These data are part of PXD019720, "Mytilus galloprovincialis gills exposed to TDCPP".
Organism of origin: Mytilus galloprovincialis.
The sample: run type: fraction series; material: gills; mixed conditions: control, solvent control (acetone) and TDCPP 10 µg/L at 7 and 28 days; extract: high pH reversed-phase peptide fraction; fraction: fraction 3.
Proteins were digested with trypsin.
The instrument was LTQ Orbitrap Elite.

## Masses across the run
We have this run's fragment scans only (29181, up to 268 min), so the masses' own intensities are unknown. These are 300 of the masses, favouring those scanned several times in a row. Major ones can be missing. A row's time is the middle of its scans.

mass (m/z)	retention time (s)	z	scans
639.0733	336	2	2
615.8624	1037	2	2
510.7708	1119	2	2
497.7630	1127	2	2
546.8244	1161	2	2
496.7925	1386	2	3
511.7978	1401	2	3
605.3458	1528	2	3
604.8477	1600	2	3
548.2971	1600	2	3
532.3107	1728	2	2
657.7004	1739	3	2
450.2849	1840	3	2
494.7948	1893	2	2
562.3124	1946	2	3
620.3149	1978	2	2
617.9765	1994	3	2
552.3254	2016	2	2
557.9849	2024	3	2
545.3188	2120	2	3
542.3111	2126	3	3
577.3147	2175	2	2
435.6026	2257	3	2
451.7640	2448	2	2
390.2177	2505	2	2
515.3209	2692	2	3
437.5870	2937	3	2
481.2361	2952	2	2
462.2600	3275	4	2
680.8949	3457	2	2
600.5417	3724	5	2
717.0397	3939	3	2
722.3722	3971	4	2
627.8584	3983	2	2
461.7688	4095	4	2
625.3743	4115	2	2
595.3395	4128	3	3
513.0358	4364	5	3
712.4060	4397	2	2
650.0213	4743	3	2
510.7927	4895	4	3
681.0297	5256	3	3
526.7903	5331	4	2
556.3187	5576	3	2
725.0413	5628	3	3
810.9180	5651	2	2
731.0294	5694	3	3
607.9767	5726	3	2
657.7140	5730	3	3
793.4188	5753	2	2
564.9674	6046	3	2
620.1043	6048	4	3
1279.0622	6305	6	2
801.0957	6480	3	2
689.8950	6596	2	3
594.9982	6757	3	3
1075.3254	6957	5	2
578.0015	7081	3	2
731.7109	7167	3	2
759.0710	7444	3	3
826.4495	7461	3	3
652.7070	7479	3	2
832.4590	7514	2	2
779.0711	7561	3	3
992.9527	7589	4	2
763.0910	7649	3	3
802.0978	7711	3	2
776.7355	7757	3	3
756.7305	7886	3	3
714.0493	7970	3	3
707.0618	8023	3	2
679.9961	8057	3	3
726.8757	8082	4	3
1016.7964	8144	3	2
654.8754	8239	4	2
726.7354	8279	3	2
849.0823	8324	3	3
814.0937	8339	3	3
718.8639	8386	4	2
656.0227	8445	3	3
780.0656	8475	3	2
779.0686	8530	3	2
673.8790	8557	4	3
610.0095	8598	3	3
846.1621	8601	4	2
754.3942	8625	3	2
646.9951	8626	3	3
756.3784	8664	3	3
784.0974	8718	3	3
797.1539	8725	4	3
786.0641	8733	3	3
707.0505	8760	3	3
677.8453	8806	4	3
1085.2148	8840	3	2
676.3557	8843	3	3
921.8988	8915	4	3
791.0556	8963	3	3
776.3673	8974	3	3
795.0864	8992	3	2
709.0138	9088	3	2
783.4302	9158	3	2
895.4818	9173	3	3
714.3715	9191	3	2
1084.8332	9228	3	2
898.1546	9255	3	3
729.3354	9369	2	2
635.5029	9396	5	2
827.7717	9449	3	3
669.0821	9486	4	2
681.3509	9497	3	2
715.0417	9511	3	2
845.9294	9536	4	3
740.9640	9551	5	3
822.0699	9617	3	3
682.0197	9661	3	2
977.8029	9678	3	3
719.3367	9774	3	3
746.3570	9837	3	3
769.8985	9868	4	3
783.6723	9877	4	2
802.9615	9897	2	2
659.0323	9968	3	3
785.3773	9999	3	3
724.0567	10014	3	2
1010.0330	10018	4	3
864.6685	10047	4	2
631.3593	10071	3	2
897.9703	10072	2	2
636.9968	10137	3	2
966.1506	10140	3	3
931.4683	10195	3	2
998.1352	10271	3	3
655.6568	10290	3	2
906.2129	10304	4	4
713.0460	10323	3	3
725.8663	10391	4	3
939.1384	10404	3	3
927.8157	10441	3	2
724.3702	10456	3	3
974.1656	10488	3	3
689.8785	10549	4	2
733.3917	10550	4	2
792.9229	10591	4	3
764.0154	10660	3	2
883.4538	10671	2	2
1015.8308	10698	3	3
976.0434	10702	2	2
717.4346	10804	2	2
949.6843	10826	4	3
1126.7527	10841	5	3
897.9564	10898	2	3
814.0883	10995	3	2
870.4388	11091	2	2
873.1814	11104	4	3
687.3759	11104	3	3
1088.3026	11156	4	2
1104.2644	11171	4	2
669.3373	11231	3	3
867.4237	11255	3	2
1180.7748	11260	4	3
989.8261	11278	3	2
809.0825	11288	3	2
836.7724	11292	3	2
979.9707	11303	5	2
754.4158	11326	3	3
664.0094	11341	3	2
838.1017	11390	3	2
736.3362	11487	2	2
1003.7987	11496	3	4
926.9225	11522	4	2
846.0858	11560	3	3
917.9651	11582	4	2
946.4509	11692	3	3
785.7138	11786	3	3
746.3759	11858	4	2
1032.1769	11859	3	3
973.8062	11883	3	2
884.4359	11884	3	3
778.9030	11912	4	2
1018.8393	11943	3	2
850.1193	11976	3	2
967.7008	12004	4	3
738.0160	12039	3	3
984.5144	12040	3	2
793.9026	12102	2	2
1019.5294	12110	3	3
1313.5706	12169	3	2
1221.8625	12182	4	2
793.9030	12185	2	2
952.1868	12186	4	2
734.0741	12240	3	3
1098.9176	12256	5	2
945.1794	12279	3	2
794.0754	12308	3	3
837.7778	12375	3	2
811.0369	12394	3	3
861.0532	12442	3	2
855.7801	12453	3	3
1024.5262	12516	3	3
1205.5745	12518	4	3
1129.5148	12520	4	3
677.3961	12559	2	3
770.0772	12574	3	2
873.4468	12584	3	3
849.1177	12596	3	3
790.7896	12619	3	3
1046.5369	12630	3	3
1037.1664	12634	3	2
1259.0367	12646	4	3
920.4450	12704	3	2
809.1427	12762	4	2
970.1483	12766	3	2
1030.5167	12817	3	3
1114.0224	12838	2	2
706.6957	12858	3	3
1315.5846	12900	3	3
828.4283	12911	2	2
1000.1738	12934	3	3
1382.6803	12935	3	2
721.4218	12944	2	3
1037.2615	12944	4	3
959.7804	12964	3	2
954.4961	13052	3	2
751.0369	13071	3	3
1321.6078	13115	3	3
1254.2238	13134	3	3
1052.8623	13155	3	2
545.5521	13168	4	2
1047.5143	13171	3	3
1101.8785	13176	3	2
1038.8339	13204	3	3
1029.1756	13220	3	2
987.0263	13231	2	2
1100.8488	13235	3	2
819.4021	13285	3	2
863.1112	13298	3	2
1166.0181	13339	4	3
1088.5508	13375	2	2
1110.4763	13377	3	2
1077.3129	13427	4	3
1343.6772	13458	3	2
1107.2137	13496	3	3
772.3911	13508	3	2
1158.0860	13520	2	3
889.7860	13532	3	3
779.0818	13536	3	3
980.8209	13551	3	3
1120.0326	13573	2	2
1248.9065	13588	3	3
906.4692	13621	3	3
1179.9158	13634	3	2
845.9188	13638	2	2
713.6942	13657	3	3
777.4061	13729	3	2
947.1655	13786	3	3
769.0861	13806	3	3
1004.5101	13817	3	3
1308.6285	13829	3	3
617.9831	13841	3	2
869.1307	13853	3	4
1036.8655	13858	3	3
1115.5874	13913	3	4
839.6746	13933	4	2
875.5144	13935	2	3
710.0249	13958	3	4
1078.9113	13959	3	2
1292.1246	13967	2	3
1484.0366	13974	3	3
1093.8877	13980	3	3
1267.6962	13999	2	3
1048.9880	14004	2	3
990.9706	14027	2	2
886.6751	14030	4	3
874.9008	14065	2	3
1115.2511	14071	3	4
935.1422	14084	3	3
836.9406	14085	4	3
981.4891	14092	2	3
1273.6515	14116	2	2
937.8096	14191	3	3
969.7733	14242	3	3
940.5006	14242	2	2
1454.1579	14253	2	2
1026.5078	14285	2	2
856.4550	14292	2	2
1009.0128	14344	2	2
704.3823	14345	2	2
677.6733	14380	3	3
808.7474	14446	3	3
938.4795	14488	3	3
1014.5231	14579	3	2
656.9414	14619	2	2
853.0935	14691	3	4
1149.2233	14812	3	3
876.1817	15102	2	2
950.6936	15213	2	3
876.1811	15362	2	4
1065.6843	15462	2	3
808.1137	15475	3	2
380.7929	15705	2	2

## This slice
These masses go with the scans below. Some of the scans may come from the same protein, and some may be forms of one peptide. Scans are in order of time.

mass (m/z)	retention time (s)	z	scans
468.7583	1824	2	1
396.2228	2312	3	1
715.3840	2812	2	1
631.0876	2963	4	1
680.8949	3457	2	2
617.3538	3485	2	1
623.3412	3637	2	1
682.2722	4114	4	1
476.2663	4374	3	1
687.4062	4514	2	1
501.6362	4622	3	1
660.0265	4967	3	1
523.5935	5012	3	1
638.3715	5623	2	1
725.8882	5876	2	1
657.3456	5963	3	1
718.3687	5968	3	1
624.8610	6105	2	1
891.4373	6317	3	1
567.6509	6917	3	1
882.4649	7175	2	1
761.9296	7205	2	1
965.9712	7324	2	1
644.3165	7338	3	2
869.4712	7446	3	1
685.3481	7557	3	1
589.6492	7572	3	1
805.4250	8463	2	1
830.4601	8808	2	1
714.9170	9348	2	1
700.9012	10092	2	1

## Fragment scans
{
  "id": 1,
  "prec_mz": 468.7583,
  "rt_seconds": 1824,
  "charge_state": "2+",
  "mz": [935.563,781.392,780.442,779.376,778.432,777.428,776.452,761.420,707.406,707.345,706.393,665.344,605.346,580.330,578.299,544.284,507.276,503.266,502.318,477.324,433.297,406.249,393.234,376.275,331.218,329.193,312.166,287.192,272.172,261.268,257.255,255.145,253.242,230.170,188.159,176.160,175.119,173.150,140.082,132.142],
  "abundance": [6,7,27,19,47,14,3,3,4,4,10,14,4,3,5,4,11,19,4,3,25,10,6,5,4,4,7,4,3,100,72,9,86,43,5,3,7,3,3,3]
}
ID: (tmt)-GGYTGPR
Assignment confidence: highly likely
Protein: Adhesive plaque matrix protein 2 (FP2, Q25464)
Peak labels: intact tag 230.170, b5 665.344, b3 507.276, y2-NH3 255.145, y3-NH3 312.166, y1 175.119, b1 287.192, y3 329.193, y2 272.172

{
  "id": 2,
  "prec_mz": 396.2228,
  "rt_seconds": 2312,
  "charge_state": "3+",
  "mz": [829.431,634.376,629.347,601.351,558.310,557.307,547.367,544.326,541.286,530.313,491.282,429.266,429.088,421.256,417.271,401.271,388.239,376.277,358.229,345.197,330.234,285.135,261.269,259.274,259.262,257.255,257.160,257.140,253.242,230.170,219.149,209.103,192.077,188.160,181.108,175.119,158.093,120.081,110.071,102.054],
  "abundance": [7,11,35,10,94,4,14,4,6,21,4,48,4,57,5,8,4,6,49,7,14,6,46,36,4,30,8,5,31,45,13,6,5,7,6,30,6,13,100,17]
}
ID: (tmt)-QAEAHFVR
Assignment confidence: almost certain
Protein: Myosin III (MGAL_10B073087, A0A8B6BZR5)
Peak labels: H immonium 110.071, b3 558.310, y3 421.256, b1 358.229, b2 429.266, intact tag 230.170, b4 629.347, y1 175.119, a3 530.313, E immonium 102.054, a1 330.234, F immonium 120.081, a4 601.351, a2 401.271, y2-NH3 257.160, y7 829.431, b3-NH3 541.286, AH internal 209.103, HF internal 285.135, y1-NH3 158.093, AH-CO internal 181.108, HF-CO internal 257.140

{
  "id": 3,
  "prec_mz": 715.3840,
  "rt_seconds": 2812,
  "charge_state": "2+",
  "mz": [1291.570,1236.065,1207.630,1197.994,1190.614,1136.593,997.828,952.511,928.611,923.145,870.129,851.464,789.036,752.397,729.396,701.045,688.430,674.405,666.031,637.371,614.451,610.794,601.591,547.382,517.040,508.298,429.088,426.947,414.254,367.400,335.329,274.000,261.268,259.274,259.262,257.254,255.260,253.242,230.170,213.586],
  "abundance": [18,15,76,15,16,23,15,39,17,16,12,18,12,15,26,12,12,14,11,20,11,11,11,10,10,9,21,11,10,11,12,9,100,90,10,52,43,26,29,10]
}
ID: (tmt)-M(ox)TTVDSSSK(tmt)
Assignment confidence: highly likely
Protein: Uncharacterized protein (MGAL_10B081996, A0A8B6C387)
Peak labels: y7 952.511, intact tag 230.170, b5-CH4SO 729.396, y4 637.371, y6 851.464, y5 752.397, b2-CH4SO 414.254

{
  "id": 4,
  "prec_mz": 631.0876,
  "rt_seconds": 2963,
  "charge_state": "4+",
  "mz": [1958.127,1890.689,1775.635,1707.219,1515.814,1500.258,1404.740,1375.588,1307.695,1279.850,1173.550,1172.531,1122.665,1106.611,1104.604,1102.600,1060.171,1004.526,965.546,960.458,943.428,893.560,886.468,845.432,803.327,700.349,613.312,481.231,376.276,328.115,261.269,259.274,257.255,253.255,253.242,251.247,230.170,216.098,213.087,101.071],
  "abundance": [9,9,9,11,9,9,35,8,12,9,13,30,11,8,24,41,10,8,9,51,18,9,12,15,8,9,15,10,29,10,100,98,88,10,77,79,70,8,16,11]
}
ID: (tmt)-REDSQDPDVQQTC(cam)K(tmt)K(tmt)
Assignment confidence: highly likely
Protein: Heterogeneous nuclear ribonucleoprotein A1/A3 (MGAL_10B024018, A0A8B6D100)
Peak labels: intact tag 230.170, b6 960.458, b8 1172.531, y1 376.276, b6-NH3 943.428, b3-NH3 613.312, b5 845.432, y5 1122.665, Q immonium 101.071, b10++ 700.349, y3 893.560

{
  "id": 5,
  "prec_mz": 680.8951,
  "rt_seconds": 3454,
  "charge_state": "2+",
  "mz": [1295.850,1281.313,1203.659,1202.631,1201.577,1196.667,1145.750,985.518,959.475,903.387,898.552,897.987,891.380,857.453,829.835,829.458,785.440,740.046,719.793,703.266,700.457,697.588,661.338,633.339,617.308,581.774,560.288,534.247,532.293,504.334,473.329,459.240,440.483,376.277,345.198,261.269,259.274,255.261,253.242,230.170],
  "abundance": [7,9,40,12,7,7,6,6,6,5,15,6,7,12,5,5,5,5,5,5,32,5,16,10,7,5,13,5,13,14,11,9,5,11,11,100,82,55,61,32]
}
ID: (tmt)-DNTTPVQK(tmt)
Assignment confidence: almost certain
Protein: Switch-associated protein 70 (MGAL_10B036835, A0A8B6D610)
Peak labels: intact tag 230.170, y4 700.457, b4 661.338, y2 504.334, a3 532.293, b3 560.288, b6 857.453, b1 345.198, y1 376.277, a4 633.339, b2 459.240, b7 985.518, a6 829.458

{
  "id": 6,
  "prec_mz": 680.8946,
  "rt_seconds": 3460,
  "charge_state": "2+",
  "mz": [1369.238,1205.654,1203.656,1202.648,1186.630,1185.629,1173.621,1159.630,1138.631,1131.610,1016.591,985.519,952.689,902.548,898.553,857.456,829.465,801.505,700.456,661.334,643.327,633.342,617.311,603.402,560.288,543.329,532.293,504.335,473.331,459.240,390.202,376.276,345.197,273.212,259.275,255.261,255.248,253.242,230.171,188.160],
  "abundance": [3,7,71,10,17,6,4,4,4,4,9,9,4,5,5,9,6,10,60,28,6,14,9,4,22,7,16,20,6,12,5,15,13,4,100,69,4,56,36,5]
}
Same precursor as scan 5 and at about the same time. Shared peaks include that scan's b2, b3, b4, b6, b7, y1, y2 and y4.
ID: (tmt)-DNTTPVQK(tmt)
Assignment confidence: almost certain
Protein: Switch-associated protein 70 (MGAL_10B036835, A0A8B6D610)
Peak labels: y4 700.456, intact tag 230.171, b4 661.334, b3 560.288, y2 504.335, a3 532.293, y1 376.276, a4 633.342, b1 345.197, b2 459.240, y5 801.505, y7 1016.591, b6 857.456, b7 985.519, a6 829.465, b4-H2O 643.327, y6 902.548, y3 603.402

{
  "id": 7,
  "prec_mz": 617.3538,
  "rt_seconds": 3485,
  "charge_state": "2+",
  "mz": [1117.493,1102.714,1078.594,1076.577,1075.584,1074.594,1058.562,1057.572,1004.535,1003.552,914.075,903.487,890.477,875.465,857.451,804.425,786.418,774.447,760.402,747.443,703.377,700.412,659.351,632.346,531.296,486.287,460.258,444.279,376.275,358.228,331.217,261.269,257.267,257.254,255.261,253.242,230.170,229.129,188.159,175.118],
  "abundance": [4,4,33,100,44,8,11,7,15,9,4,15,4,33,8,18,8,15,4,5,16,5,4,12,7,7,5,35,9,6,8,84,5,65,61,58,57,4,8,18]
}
ID: (tmt)-TEATATAIAR
Assignment confidence: almost certain
Protein: Uncharacterized protein (MGAL_10B087800, A0A8B6HRU8)
Peak labels: intact tag 230.170, b7 875.465, y1 175.118, b6 804.425, b5 703.377, y9 903.487, y8 774.447, b4 632.346, b7-H2O 857.451, b1 331.217, b6-H2O 786.418, b3 531.296, b2 460.258, y2-NH3 229.129

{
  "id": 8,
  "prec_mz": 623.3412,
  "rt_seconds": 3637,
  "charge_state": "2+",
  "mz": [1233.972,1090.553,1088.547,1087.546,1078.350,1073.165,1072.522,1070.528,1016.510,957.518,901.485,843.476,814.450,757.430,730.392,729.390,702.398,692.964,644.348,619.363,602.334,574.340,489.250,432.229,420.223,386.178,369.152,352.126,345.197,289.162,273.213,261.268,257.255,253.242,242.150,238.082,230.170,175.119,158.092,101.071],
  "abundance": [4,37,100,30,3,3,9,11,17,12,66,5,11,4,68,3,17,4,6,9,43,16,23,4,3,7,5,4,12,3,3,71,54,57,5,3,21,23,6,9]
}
ID: (tmt)-DSGLQINNR
Assignment confidence: almost certain
Protein: RNA helicase (MGAL_10B055358, A0A8B6C6W9)
Peak labels: b5 730.392, y8 901.485, b4 602.334, b3 489.250, y1 175.119, intact tag 230.170, a5 702.398, a4 574.340, b1 345.197, b7 957.518, y7 814.450, Q immonium 101.071, y3-NH3 386.178, y1-NH3 158.092, y5 644.348, b6 843.476, y6 757.430, b2 432.229, y2 289.162

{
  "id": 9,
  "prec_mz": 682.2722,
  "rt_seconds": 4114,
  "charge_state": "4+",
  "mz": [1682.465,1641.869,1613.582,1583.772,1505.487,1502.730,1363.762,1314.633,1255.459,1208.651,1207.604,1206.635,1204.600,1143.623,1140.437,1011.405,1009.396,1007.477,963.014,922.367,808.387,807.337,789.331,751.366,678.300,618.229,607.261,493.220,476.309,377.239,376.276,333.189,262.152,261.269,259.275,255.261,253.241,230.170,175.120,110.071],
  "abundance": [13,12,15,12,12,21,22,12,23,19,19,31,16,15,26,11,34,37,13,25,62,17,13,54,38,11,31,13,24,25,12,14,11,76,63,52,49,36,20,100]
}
ID: (tmt)-FVC(cam)DGHNDC(cam)HDMSDEANC(cam)ASR
Assignment confidence: almost certain
Protein: Uncharacterized protein (MGAL_10B005571, A0A8B6DK78)
Peak labels: H immonium 110.071, b5 808.387, b4 751.366, y6 678.300, intact tag 230.170, y9 1009.396, y5 607.261, y10 1140.437, y8 922.367, b1 377.239, b2 476.309, y11 1255.459, y1 175.120, y7 807.337, y3 333.189, y7-H2O 789.331, y4 493.220, y2 262.152

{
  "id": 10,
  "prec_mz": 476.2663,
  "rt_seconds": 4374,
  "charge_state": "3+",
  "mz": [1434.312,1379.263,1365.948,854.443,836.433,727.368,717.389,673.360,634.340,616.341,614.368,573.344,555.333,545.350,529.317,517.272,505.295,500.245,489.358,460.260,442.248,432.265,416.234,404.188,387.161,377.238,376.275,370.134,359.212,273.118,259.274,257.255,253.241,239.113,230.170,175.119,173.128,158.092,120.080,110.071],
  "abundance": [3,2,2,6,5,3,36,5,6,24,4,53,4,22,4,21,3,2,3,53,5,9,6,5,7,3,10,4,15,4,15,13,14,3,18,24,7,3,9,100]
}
ID: (tmt)-ETIHTVLNDR
Assignment confidence: almost certain
Protein: Tctex1 domain-containing protein 2 (MGAL_10B016083, A0A8B6ER90)
Peak labels: H immonium 110.071, b2 460.260, b3 573.344, y6 717.389, y5 616.341, y1 175.119, a3 545.350, y4 517.272, intact tag 230.170, b1 359.212, a2 432.265, y3-NH3 387.161, y7 854.443, y7-H2O 836.433, y3 404.188, b2-H2O 442.248, b3-H2O 555.333, y2-NH3 273.118, y1-NH3 158.092, HT internal 239.113, y4-NH3 500.245

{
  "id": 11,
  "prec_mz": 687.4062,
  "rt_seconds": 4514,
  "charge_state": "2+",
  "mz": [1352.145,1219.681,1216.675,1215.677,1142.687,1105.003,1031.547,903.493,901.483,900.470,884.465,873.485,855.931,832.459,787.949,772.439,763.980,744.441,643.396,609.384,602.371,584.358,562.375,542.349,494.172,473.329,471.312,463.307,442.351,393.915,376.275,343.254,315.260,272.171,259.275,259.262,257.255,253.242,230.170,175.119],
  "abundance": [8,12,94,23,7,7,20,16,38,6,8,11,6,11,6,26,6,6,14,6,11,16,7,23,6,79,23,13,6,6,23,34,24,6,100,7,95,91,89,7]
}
ID: (tmt)-LQATEEPK(tmt)
Assignment confidence: almost certain
Protein: Dynein light intermediate chain (MGAL_10B033588, A0A8B6F4T0)
Peak labels: intact tag 230.170, y2 473.329, b6 901.483, b1 343.254, b5 772.439, a1 315.260, b3 542.349, b2 471.312, y1 376.275, y7 1031.547, y6 903.493, y3-H2O 584.358, b4 643.396, a6 873.485, y5 832.459, y3 602.371, a5 744.441

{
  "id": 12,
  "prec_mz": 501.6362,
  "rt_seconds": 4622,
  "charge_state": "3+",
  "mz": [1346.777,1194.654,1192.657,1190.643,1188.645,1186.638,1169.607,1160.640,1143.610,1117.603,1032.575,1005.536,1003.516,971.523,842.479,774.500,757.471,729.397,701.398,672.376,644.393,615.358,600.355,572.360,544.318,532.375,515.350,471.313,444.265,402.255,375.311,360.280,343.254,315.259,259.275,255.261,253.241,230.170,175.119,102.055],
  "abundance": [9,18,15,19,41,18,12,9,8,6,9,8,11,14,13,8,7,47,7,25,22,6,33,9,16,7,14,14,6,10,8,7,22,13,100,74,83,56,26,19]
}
ID: (tmt)-IQEEIEK(tmt)R
Assignment confidence: highly likely
Other contenders: (tmt)-LQEELEK(tmt)R (less likely)
Leucine and isoleucine cannot be told apart here.
Protein: Cilia- and flagella-associated protein 45 (MGAL_10B036346, A0A8B6EZW6)
Peak labels for the leading candidate: intact tag 230.170, b4 729.397, b3 600.355, y1 175.119, y3-NH3 644.393, b1 343.254, E immonium 102.055, b6 971.523, b2 471.313, y2-NH3 515.350, b5 842.479, a1 315.259, y7 1160.640, a3 572.360, y6 1032.575, y7-NH3 1143.610, y4 774.500, y2 532.375, y4-NH3 757.471, a4 701.398

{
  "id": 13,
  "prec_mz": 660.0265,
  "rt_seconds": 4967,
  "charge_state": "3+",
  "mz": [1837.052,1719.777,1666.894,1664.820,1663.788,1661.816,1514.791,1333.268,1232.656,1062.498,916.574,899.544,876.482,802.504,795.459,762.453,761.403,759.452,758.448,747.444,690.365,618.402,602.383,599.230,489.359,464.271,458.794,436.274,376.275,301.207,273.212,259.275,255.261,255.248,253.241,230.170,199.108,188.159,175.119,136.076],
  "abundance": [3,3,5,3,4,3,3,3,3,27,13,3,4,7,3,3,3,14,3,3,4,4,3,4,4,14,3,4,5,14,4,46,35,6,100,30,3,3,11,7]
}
ID: (tmt)-AYPEAGEDPSLSK(tmt)R
Assignment confidence: highly likely
Protein: Nesprin-1 (MGAL_10B092269, A0A8B6GHV0)
Peak labels: intact tag 230.170, b8 1062.498, b2 464.271, b1 301.207, y6 916.574, y1 175.119, y5-NH3 802.504, Y immonium 136.076, PEAGED internal 599.230, a2 436.274, b4 690.365, a1 273.212, b5 761.403, y6-NH3 899.544, y6++ 458.794, y3-NH3 602.383, y12 1514.791

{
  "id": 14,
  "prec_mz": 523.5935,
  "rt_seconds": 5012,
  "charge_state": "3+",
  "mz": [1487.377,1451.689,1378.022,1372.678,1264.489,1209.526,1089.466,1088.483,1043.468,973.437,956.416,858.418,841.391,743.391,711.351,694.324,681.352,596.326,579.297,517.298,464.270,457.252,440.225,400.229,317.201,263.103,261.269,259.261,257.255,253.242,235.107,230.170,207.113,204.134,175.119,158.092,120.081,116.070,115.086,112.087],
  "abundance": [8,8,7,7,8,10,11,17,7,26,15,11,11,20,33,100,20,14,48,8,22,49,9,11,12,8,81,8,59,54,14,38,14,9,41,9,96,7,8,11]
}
ID: (tmt)-SFDDFDRGPQR
Assignment confidence: almost certain
Protein: Translation initiation factor 4B (MGAL_10B052296, A0A8B6EXI2)
Peak labels: b4 694.324, F immonium 120.081, y4 457.252, b3 579.297, y1 175.119, intact tag 230.170, y6-NH3 711.351, b2 464.270, y9-NH3 1088.483, b6 956.416, y5-NH3 596.326, FD-CO internal 235.107, b1 317.201, R-NH3 immonium 112.087, y7-NH3 858.418, y3 400.229, b5 841.391, y4-NH3 440.225, y1-NH3 158.092, FD internal 263.103

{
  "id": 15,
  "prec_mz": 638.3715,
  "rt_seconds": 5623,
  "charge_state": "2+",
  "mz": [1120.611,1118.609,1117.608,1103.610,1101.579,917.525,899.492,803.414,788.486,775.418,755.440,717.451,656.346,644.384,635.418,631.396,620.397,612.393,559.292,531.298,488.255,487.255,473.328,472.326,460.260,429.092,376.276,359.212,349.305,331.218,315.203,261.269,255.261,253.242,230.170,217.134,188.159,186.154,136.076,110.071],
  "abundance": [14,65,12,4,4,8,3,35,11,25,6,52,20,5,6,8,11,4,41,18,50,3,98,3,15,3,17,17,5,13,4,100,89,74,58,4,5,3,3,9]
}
ID: (tmt)-EEAPFPK(tmt)
Assignment confidence: almost certain
Protein: Uncharacterized protein (MGAL_10B005571, A0A8B6DK78)
Peak labels: y2 473.328, intact tag 230.170, y4 717.451, b2 488.255, b3 559.292, b5 803.414, a5 775.418, b4 656.346, a3 531.298, y1 376.276, b1 359.212, a2 460.260, a1 331.218, y3 620.397, y5 788.486, y6 917.525

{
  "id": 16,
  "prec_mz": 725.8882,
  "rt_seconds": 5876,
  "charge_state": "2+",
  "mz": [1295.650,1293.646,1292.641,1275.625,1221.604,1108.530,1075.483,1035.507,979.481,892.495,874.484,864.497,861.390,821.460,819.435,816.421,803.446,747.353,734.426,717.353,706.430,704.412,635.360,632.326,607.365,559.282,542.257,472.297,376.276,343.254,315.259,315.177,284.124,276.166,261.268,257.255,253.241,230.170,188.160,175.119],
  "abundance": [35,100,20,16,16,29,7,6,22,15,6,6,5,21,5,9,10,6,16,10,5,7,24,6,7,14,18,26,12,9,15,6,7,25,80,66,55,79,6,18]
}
ID: (tmt)-IEYVSAPGETR
Assignment confidence: almost certain
Protein: Uncharacterized protein (MGAL_10B087800, A0A8B6HRU8)
Peak labels: intact tag 230.170, y10 1108.530, b2 472.297, y2 276.166, b3 635.360, y9 979.481, b5 821.460, y1 175.119, y5-NH3 542.257, b4 734.426, b6 892.495, a1 315.259, y5 559.282, y7 717.353, b5-H2O 803.446, y8 816.421, b1 343.254, PGE internal 284.124, a3 607.365, b6-H2O 874.484, a6 864.497, a4 706.430

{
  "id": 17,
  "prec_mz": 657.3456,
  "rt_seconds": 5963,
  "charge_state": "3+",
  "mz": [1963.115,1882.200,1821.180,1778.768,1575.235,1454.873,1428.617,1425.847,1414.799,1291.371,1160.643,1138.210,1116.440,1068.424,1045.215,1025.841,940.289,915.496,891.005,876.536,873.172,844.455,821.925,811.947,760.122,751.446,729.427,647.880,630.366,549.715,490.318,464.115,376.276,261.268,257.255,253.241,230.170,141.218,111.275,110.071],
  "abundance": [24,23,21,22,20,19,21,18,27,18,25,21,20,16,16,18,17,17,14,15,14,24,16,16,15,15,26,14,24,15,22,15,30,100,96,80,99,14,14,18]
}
ID: (tmt)-ASELVDSGNNTYGGK(tmt)
Assignment confidence: highly likely
Protein: Sterol carrier protein 2 (MGAL_10B089767, A0A8B6FV39)
Peak labels: intact tag 230.170, y1 376.276, b5 729.427, b6 844.455, b4 630.366, y3 490.318

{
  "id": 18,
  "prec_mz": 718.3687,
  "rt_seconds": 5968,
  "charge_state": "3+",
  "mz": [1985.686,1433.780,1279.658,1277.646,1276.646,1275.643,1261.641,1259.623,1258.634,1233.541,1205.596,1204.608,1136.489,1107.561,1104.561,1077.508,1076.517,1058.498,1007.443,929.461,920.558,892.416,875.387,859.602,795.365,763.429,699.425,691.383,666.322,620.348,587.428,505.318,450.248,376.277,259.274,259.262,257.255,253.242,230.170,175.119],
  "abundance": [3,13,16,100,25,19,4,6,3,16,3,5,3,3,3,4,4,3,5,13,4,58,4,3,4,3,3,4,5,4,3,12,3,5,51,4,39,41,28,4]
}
ID: (tmt)-K(tmt)FGEPEDPESEQFR
Assignment confidence: almost certain
Protein: Heterogeneous nuclear ribonucleoprotein A1/A3 (MGAL_10B024018, A0A8B6D100)
Peak labels: y7 892.416, intact tag 230.170, y10 1233.541, y8 1007.443, y5 666.322, y1 175.119, b4 920.558, y7-NH3 875.387, y6 795.365, b1 587.428, y9 1136.489, y3 450.248

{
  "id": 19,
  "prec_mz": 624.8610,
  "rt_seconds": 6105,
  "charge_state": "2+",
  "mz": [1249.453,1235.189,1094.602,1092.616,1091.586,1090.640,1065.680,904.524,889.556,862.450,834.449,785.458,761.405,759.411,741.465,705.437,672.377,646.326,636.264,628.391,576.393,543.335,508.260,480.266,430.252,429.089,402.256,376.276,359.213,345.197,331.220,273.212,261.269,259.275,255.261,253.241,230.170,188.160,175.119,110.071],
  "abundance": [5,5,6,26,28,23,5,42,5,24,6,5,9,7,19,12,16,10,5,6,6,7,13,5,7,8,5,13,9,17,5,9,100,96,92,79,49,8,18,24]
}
ID: (tmt)-DYPVGTIVR
Assignment confidence: almost certain
Protein: Prostaglandin reductase 1 (MGAL_10B049295, A0A8B6GK88)
Peak labels: intact tag 230.170, y8 904.524, b6 862.450, y7 741.465, y1 175.119, b1 345.197, b2 508.260, b5 761.405, a2 480.266

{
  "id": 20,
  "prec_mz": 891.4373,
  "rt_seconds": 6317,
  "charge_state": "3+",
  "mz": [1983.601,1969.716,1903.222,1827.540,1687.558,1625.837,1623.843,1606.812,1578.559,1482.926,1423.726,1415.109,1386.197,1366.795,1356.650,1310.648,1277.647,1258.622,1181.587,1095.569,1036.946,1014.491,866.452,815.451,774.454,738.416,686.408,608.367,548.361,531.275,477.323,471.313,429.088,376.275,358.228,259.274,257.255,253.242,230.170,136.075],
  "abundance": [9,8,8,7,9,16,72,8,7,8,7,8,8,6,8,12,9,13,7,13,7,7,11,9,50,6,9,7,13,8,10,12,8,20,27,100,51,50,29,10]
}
ID: (tmt)-WDNRTEYNSPEGGYPEATK(tmt)
Assignment confidence: highly likely
Protein: RNA helicase (MGAL_10B055358, A0A8B6C6W9)
Peak labels: y5 774.454, intact tag 230.170, y1 376.275, y3 548.361, y2 477.323, Y immonium 136.075, y10 1277.647, b2 531.275, y16++ 1014.491

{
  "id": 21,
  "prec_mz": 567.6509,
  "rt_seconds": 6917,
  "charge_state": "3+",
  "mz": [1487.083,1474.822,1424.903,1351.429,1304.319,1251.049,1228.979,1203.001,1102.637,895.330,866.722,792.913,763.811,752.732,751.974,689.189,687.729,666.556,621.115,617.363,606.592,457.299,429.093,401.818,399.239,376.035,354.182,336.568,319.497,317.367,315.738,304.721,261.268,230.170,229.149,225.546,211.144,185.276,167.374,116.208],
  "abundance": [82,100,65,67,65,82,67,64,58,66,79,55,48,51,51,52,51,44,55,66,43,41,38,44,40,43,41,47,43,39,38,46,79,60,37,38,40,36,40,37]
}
ID: (tmt)-QVPTEQATSELLR
Assignment confidence: about even
Protein: Switch-associated protein 70 (MGAL_10B036835, A0A8B6D610), if the peptide is right
Peak labels: y5 617.363, intact tag 230.170, b2 457.299

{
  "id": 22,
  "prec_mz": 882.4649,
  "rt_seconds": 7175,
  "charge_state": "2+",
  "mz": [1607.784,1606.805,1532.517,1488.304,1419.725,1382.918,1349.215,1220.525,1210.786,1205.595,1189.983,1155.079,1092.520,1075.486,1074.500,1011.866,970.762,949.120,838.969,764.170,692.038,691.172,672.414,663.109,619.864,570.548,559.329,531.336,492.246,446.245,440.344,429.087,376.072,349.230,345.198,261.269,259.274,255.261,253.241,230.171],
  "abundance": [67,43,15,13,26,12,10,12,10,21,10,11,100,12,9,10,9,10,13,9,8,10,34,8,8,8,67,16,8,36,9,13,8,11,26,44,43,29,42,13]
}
ID: (tmt)-DTLIPSSSLEESTR
Assignment confidence: highly likely
Protein: Gasdermin pore forming domain-containing protein (MGAL_10B018591, A0A8B6CLD1)
Peak labels: y10 1092.520, b3 559.329, b2 446.245, b4 672.414, b1 345.198, y13 1419.725, y11 1205.595, a3 531.336, intact tag 230.171, y10-NH3 1075.486, y10-H2O 1074.500, y4 492.246

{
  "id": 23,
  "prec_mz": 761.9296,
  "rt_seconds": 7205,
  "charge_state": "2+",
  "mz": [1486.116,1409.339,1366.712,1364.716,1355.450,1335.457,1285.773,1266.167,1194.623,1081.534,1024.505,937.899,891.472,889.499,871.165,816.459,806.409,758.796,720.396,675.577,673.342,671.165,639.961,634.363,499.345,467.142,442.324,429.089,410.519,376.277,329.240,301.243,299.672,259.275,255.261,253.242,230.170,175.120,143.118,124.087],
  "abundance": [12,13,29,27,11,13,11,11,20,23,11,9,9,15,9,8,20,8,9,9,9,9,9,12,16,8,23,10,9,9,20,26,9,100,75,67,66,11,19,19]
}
ID: (tmt)-VIGFAGDEEK(tmt)
Assignment confidence: almost certain
Protein: Prostaglandin reductase 1 (MGAL_10B049295, A0A8B6GK88)
Peak labels: intact tag 230.170, a1 301.243, y8 1081.534, b2 442.324, y5 806.409, b1 329.240, y9 1194.623, b3 499.345, b7 889.499, y3 634.363, y7 1024.505, y1 376.277

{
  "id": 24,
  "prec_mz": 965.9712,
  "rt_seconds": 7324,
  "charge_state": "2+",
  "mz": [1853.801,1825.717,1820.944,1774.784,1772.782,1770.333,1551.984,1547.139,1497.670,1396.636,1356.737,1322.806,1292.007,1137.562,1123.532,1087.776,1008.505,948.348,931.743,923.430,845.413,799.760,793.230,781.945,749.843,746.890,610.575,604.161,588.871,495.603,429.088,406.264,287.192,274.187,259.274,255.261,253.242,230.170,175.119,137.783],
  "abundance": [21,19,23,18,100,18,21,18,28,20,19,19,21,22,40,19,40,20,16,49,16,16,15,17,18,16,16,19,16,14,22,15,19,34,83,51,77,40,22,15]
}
ID: (tmt)-GFTGTDDLTNNYEVR
Assignment confidence: almost certain
Protein: Uncharacterized protein (MGAL_10B005571, A0A8B6DK78)
Peak labels: b7 923.430, y9 1123.532, y8 1008.505, intact tag 230.170, y2 274.187, y13 1497.670, b9 1137.562, y1 175.119, y12 1396.636, b1 287.192, a2 406.264

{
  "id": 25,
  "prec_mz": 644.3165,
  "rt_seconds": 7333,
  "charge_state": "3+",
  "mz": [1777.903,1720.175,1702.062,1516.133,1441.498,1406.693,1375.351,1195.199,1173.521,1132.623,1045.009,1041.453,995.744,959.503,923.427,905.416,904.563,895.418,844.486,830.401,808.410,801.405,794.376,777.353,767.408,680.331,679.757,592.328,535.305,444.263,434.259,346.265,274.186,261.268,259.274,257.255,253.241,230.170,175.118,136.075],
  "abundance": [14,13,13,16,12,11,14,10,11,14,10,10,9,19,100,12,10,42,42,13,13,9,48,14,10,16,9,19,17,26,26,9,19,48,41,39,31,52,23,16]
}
The same neutral mass as scan 24, at another charge and at about the same time. The peaks in common include scan 24's b7, y1 and y2.
ID: (tmt)-GFTGTDDLTNNYEVR
Assignment confidence: almost certain
Protein: Uncharacterized protein (MGAL_10B005571, A0A8B6DK78)
Peak labels: b7 923.427, intact tag 230.170, y6 794.376, y7 895.418, b2 434.259, y1 175.118, b4 592.328, y2 274.186, b3 535.305, Y immonium 136.075, y5 680.331, y6-NH3 777.353, b7-H2O 905.416

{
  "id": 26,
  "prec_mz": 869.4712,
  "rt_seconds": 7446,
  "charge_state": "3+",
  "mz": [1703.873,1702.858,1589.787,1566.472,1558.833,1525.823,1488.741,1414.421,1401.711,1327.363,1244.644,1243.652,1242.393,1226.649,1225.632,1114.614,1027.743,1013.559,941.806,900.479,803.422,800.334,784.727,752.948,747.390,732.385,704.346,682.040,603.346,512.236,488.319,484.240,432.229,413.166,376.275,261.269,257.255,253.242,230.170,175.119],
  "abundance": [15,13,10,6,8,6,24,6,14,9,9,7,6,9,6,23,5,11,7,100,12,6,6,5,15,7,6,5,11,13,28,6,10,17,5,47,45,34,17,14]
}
ID: (tmt)-SDK(tmt)DLTSGTETLPAEDVITR
Assignment confidence: almost certain
Protein: Uncharacterized protein (MGAL_10B087800, A0A8B6HRU8)
Peak labels: y8 900.479, y4 488.319, y14 1488.741, y10 1114.614, intact tag 230.170, PAED internal 413.166, y16 isotope 1703.873, y13 1401.711, y1 175.119, PAEDV internal 512.236, y16 1702.858, y7 803.422, y9 1013.559, y5 603.346, y15 1589.787, b2 432.229, y6 732.385, y11 1243.652, y11-H2O 1225.632

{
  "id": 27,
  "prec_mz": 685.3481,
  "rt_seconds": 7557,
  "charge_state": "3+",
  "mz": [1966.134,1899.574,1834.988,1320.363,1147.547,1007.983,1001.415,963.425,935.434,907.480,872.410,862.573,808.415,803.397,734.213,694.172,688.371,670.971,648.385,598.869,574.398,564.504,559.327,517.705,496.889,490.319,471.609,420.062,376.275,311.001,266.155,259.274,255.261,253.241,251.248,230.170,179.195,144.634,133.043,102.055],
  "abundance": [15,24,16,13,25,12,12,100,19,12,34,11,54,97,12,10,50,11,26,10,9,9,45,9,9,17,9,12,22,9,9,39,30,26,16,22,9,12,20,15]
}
ID: (tmt)-DTIEDC(cam)LAVC(cam)GTNK(tmt)
Assignment confidence: almost certain
Protein: Uncharacterized protein (MGAL_10B087800, A0A8B6HRU8)
Peak labels: b6 963.425, b5 803.397, y5 808.415, b4 688.371, b3 559.327, y4 648.385, b8 1147.547, y1 376.275, intact tag 230.170, C(cam) immonium 133.043, a6 935.434, y2 490.319, E immonium 102.055, y6 907.480

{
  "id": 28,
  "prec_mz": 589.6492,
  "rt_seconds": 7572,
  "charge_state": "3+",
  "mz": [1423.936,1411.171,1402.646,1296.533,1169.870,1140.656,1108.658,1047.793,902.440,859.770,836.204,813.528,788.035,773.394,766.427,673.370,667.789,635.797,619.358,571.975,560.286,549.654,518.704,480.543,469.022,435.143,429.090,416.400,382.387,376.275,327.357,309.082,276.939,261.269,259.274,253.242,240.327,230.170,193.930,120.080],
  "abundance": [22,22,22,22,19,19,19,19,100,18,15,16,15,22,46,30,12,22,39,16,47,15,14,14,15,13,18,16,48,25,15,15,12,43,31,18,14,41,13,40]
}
ID: (tmt)-ESNLNDVFENK(tmt)
Assignment confidence: highly likely
Protein: Nesprin-1 (MGAL_10B092269, A0A8B6GHV0)
Peak labels: b6 902.440, b3 560.286, y4 766.427, intact tag 230.170, F immonium 120.080, y3 619.358, b4 673.370, y1 376.275

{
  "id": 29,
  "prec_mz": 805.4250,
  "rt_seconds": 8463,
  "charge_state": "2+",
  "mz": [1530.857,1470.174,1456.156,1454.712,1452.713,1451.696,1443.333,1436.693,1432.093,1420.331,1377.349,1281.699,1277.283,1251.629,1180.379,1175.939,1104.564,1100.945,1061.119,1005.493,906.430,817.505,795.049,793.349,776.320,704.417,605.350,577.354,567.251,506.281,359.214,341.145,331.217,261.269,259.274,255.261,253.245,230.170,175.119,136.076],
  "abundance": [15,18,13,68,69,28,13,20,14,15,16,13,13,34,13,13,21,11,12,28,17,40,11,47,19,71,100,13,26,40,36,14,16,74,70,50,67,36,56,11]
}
ID: (tmt)-EFVVIPENYDR
Assignment confidence: almost certain
Protein: glucose-6-phosphate 1-epimerase (MGAL_10B009087, A0A8B6ES54)
Peak labels: b3 605.350, b4 704.417, y1 175.119, y6 793.349, b2 506.281, b5 817.505, intact tag 230.170, b1 359.214, y10 1251.629, y8 1005.493, y4 567.251, y9 1104.564, y6-NH3 776.320, y7 906.430, a1 331.217, PEN internal 341.145, a3 577.354, Y immonium 136.076

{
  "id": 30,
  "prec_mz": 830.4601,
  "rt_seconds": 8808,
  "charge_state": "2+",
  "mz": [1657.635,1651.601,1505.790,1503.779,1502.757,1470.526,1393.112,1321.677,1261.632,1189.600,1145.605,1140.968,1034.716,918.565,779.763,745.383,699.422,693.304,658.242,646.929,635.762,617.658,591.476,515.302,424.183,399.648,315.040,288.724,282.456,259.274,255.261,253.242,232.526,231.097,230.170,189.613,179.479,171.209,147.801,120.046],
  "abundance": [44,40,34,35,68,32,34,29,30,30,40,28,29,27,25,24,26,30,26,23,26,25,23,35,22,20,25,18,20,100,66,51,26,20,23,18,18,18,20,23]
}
ID: (tmt)-GLDALTTEDNLIR
Assignment confidence: highly likely
Protein: RNA-binding protein 5/10 (MGAL_10B075441, A0A8B6HH10)
Peak labels: b9 1145.605, b3 515.302, b5 699.422, intact tag 230.170

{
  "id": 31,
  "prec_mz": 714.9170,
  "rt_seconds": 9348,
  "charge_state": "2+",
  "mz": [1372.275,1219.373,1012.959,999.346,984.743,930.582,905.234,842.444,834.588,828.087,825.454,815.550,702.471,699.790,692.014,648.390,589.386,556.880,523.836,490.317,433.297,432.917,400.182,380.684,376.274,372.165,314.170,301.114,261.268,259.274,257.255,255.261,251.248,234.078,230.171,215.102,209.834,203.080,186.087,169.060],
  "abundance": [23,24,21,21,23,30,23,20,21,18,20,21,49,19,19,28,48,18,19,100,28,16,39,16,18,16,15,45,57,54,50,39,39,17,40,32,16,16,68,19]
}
ID: NADVVDILVGGK(tmt)
Assignment confidence: almost certain
Protein: Uncharacterized protein (MGAL_10B087800, A0A8B6HRU8)
Peak labels: y3 490.317, b2 186.087, y5 702.471, y4 589.386, b3 301.114, intact tag 230.171, b4 400.182, y7 930.582, y2 433.297, y6 815.550, b2-NH3 169.060, y1 376.274, DVV internal 314.170

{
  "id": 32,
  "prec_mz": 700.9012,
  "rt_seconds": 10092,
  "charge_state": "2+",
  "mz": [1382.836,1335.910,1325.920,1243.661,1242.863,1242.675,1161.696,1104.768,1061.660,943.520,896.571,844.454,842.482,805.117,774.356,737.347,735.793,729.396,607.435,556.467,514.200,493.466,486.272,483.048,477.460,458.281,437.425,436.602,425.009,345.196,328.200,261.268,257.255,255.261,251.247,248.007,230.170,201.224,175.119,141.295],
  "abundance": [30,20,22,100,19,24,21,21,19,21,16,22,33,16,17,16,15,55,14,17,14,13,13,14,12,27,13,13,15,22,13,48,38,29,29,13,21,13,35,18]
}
ID: (tmt)-DIVGDLAEAIR
Assignment confidence: almost certain
Protein: a variant or close relative of alpha-L-fucosidase (MGAL_10B090595, A0A8B6FU21)
Peak labels: b5 729.396, y1 175.119, b6 842.482, b2 458.281, y8 844.454, b1 345.196, y9 943.520, intact tag 230.170

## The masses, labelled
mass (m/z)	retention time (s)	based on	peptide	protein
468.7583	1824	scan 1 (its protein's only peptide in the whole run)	(tmt)-GGYTGPR	FP2 (rests on one peptide)
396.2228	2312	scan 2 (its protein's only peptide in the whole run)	(tmt)-QAEAHFVR	Myosin III (A0A8B6BZR5) (rests on one peptide)
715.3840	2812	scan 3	(tmt)-M(ox)TTVDSSSK(tmt)	Uncharacterized protein (A0A8B6C387)
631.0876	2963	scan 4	(tmt)-REDSQDPDVQQTC(cam)K(tmt)K(tmt)	Heterogeneous nuclear ribonucleoprotein A1/A3 (A0A8B6D100)
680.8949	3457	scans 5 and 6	(tmt)-DNTTPVQK(tmt)	Switch-associated protein 70 (A0A8B6D610)
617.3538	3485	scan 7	(tmt)-TEATATAIAR	Uncharacterized protein (A0A8B6HRU8)
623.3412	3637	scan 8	(tmt)-DSGLQINNR	RNA helicase (A0A8B6C6W9)
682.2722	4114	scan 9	(tmt)-FVC(cam)DGHNDC(cam)HDMSDEANC(cam)ASR	Uncharacterized protein (A0A8B6DK78)
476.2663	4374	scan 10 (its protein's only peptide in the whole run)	(tmt)-ETIHTVLNDR	Tctex1 domain-containing protein 2 (A0A8B6ER90) (rests on one peptide)
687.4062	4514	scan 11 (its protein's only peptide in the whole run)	(tmt)-LQATEEPK(tmt)	Dynein light intermediate chain (A0A8B6F4T0) (rests on one peptide)
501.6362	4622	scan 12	(tmt)-IQEEIEK(tmt)R	Cilia- and flagella-associated protein 45 (A0A8B6EZW6)
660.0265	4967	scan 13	(tmt)-AYPEAGEDPSLSK(tmt)R	Nesprin-1 (A0A8B6GHV0)
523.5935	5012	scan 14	(tmt)-SFDDFDRGPQR	Translation initiation factor 4B (A0A8B6EXI2)
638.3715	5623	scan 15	(tmt)-EEAPFPK(tmt)	Uncharacterized protein (A0A8B6DK78)
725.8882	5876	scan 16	(tmt)-IEYVSAPGETR	Uncharacterized protein (A0A8B6HRU8)
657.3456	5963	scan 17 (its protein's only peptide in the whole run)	(tmt)-ASELVDSGNNTYGGK(tmt)	Sterol carrier protein 2 (A0A8B6FV39) (rests on one peptide)
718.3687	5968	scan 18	(tmt)-K(tmt)FGEPEDPESEQFR	Heterogeneous nuclear ribonucleoprotein A1/A3 (A0A8B6D100)
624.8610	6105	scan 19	(tmt)-DYPVGTIVR	Prostaglandin reductase 1 (A0A8B6GK88)
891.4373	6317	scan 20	(tmt)-WDNRTEYNSPEGGYPEATK(tmt)	RNA helicase (A0A8B6C6W9)
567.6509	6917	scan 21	(tmt)-QVPTEQATSELLR (uncertain)	Switch-associated protein 70 (A0A8B6D610), if the peptide is right
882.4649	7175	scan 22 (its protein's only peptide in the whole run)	(tmt)-DTLIPSSSLEESTR	Gasdermin pore forming domain-containing protein (A0A8B6CLD1) (rests on one peptide)
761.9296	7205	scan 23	(tmt)-VIGFAGDEEK(tmt)	Prostaglandin reductase 1 (A0A8B6GK88)
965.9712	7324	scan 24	(tmt)-GFTGTDDLTNNYEVR	Uncharacterized protein (A0A8B6DK78)
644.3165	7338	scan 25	(tmt)-GFTGTDDLTNNYEVR	Uncharacterized protein (A0A8B6DK78)
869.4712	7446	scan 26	(tmt)-SDK(tmt)DLTSGTETLPAEDVITR	Uncharacterized protein (A0A8B6HRU8)
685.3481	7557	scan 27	(tmt)-DTIEDC(cam)LAVC(cam)GTNK(tmt)	Uncharacterized protein (A0A8B6HRU8)
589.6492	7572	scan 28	(tmt)-ESNLNDVFENK(tmt)	Nesprin-1 (A0A8B6GHV0)
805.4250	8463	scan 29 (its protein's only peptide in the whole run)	(tmt)-EFVVIPENYDR	glucose-6-phosphate 1-epimerase (A0A8B6ES54) (rests on one peptide)
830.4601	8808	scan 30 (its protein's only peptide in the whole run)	(tmt)-GLDALTTEDNLIR	RNA-binding protein 5/10 (A0A8B6HH10) (rests on one peptide)
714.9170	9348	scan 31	NADVVDILVGGK(tmt)	Uncharacterized protein (A0A8B6HRU8)
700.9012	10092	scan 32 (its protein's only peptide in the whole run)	(tmt)-DIVGDLAEAIR	a variant or close relative of alpha-L-fucosidase (A0A8B6FU21) (rests on one peptide)

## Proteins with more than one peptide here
- Scans 4 and 18: 2 peptides of Heterogeneous nuclear ribonucleoprotein A1/A3 (MGAL_10B024018, A0A8B6D100). These scans cover residues 31-44 and 122-136 of its 311 residues.
- Scans 7, 16, 26, 27 and 31: 5 peptides of Uncharacterized protein (MGAL_10B087800, A0A8B6HRU8). These scans cover residues 255-276, 1267-1277, 1974-1987 and 2904-2923 of its 2948 residues.
- Scans 8 and 20: 2 peptides of RNA helicase (MGAL_10B055358, A0A8B6C6W9). These scans cover residues 274-301 of its 820 residues.
- Scans 9, 15, 24 and 25: 3 peptides of Uncharacterized protein (MGAL_10B005571, A0A8B6DK78). These scans cover residues 107-127, 350-356 and 438-452 of its 724 residues.
- Scans 13 and 28: 2 peptides of Nesprin-1 (MGAL_10B092269, A0A8B6GHV0). These scans cover residues 302-315 and 1481-1491 of its 2602 residues.
- Scans 19 and 23: 2 peptides of Prostaglandin reductase 1 (MGAL_10B049295, A0A8B6GK88). These scans cover residues 79-87 and 168-177 of its 326 residues.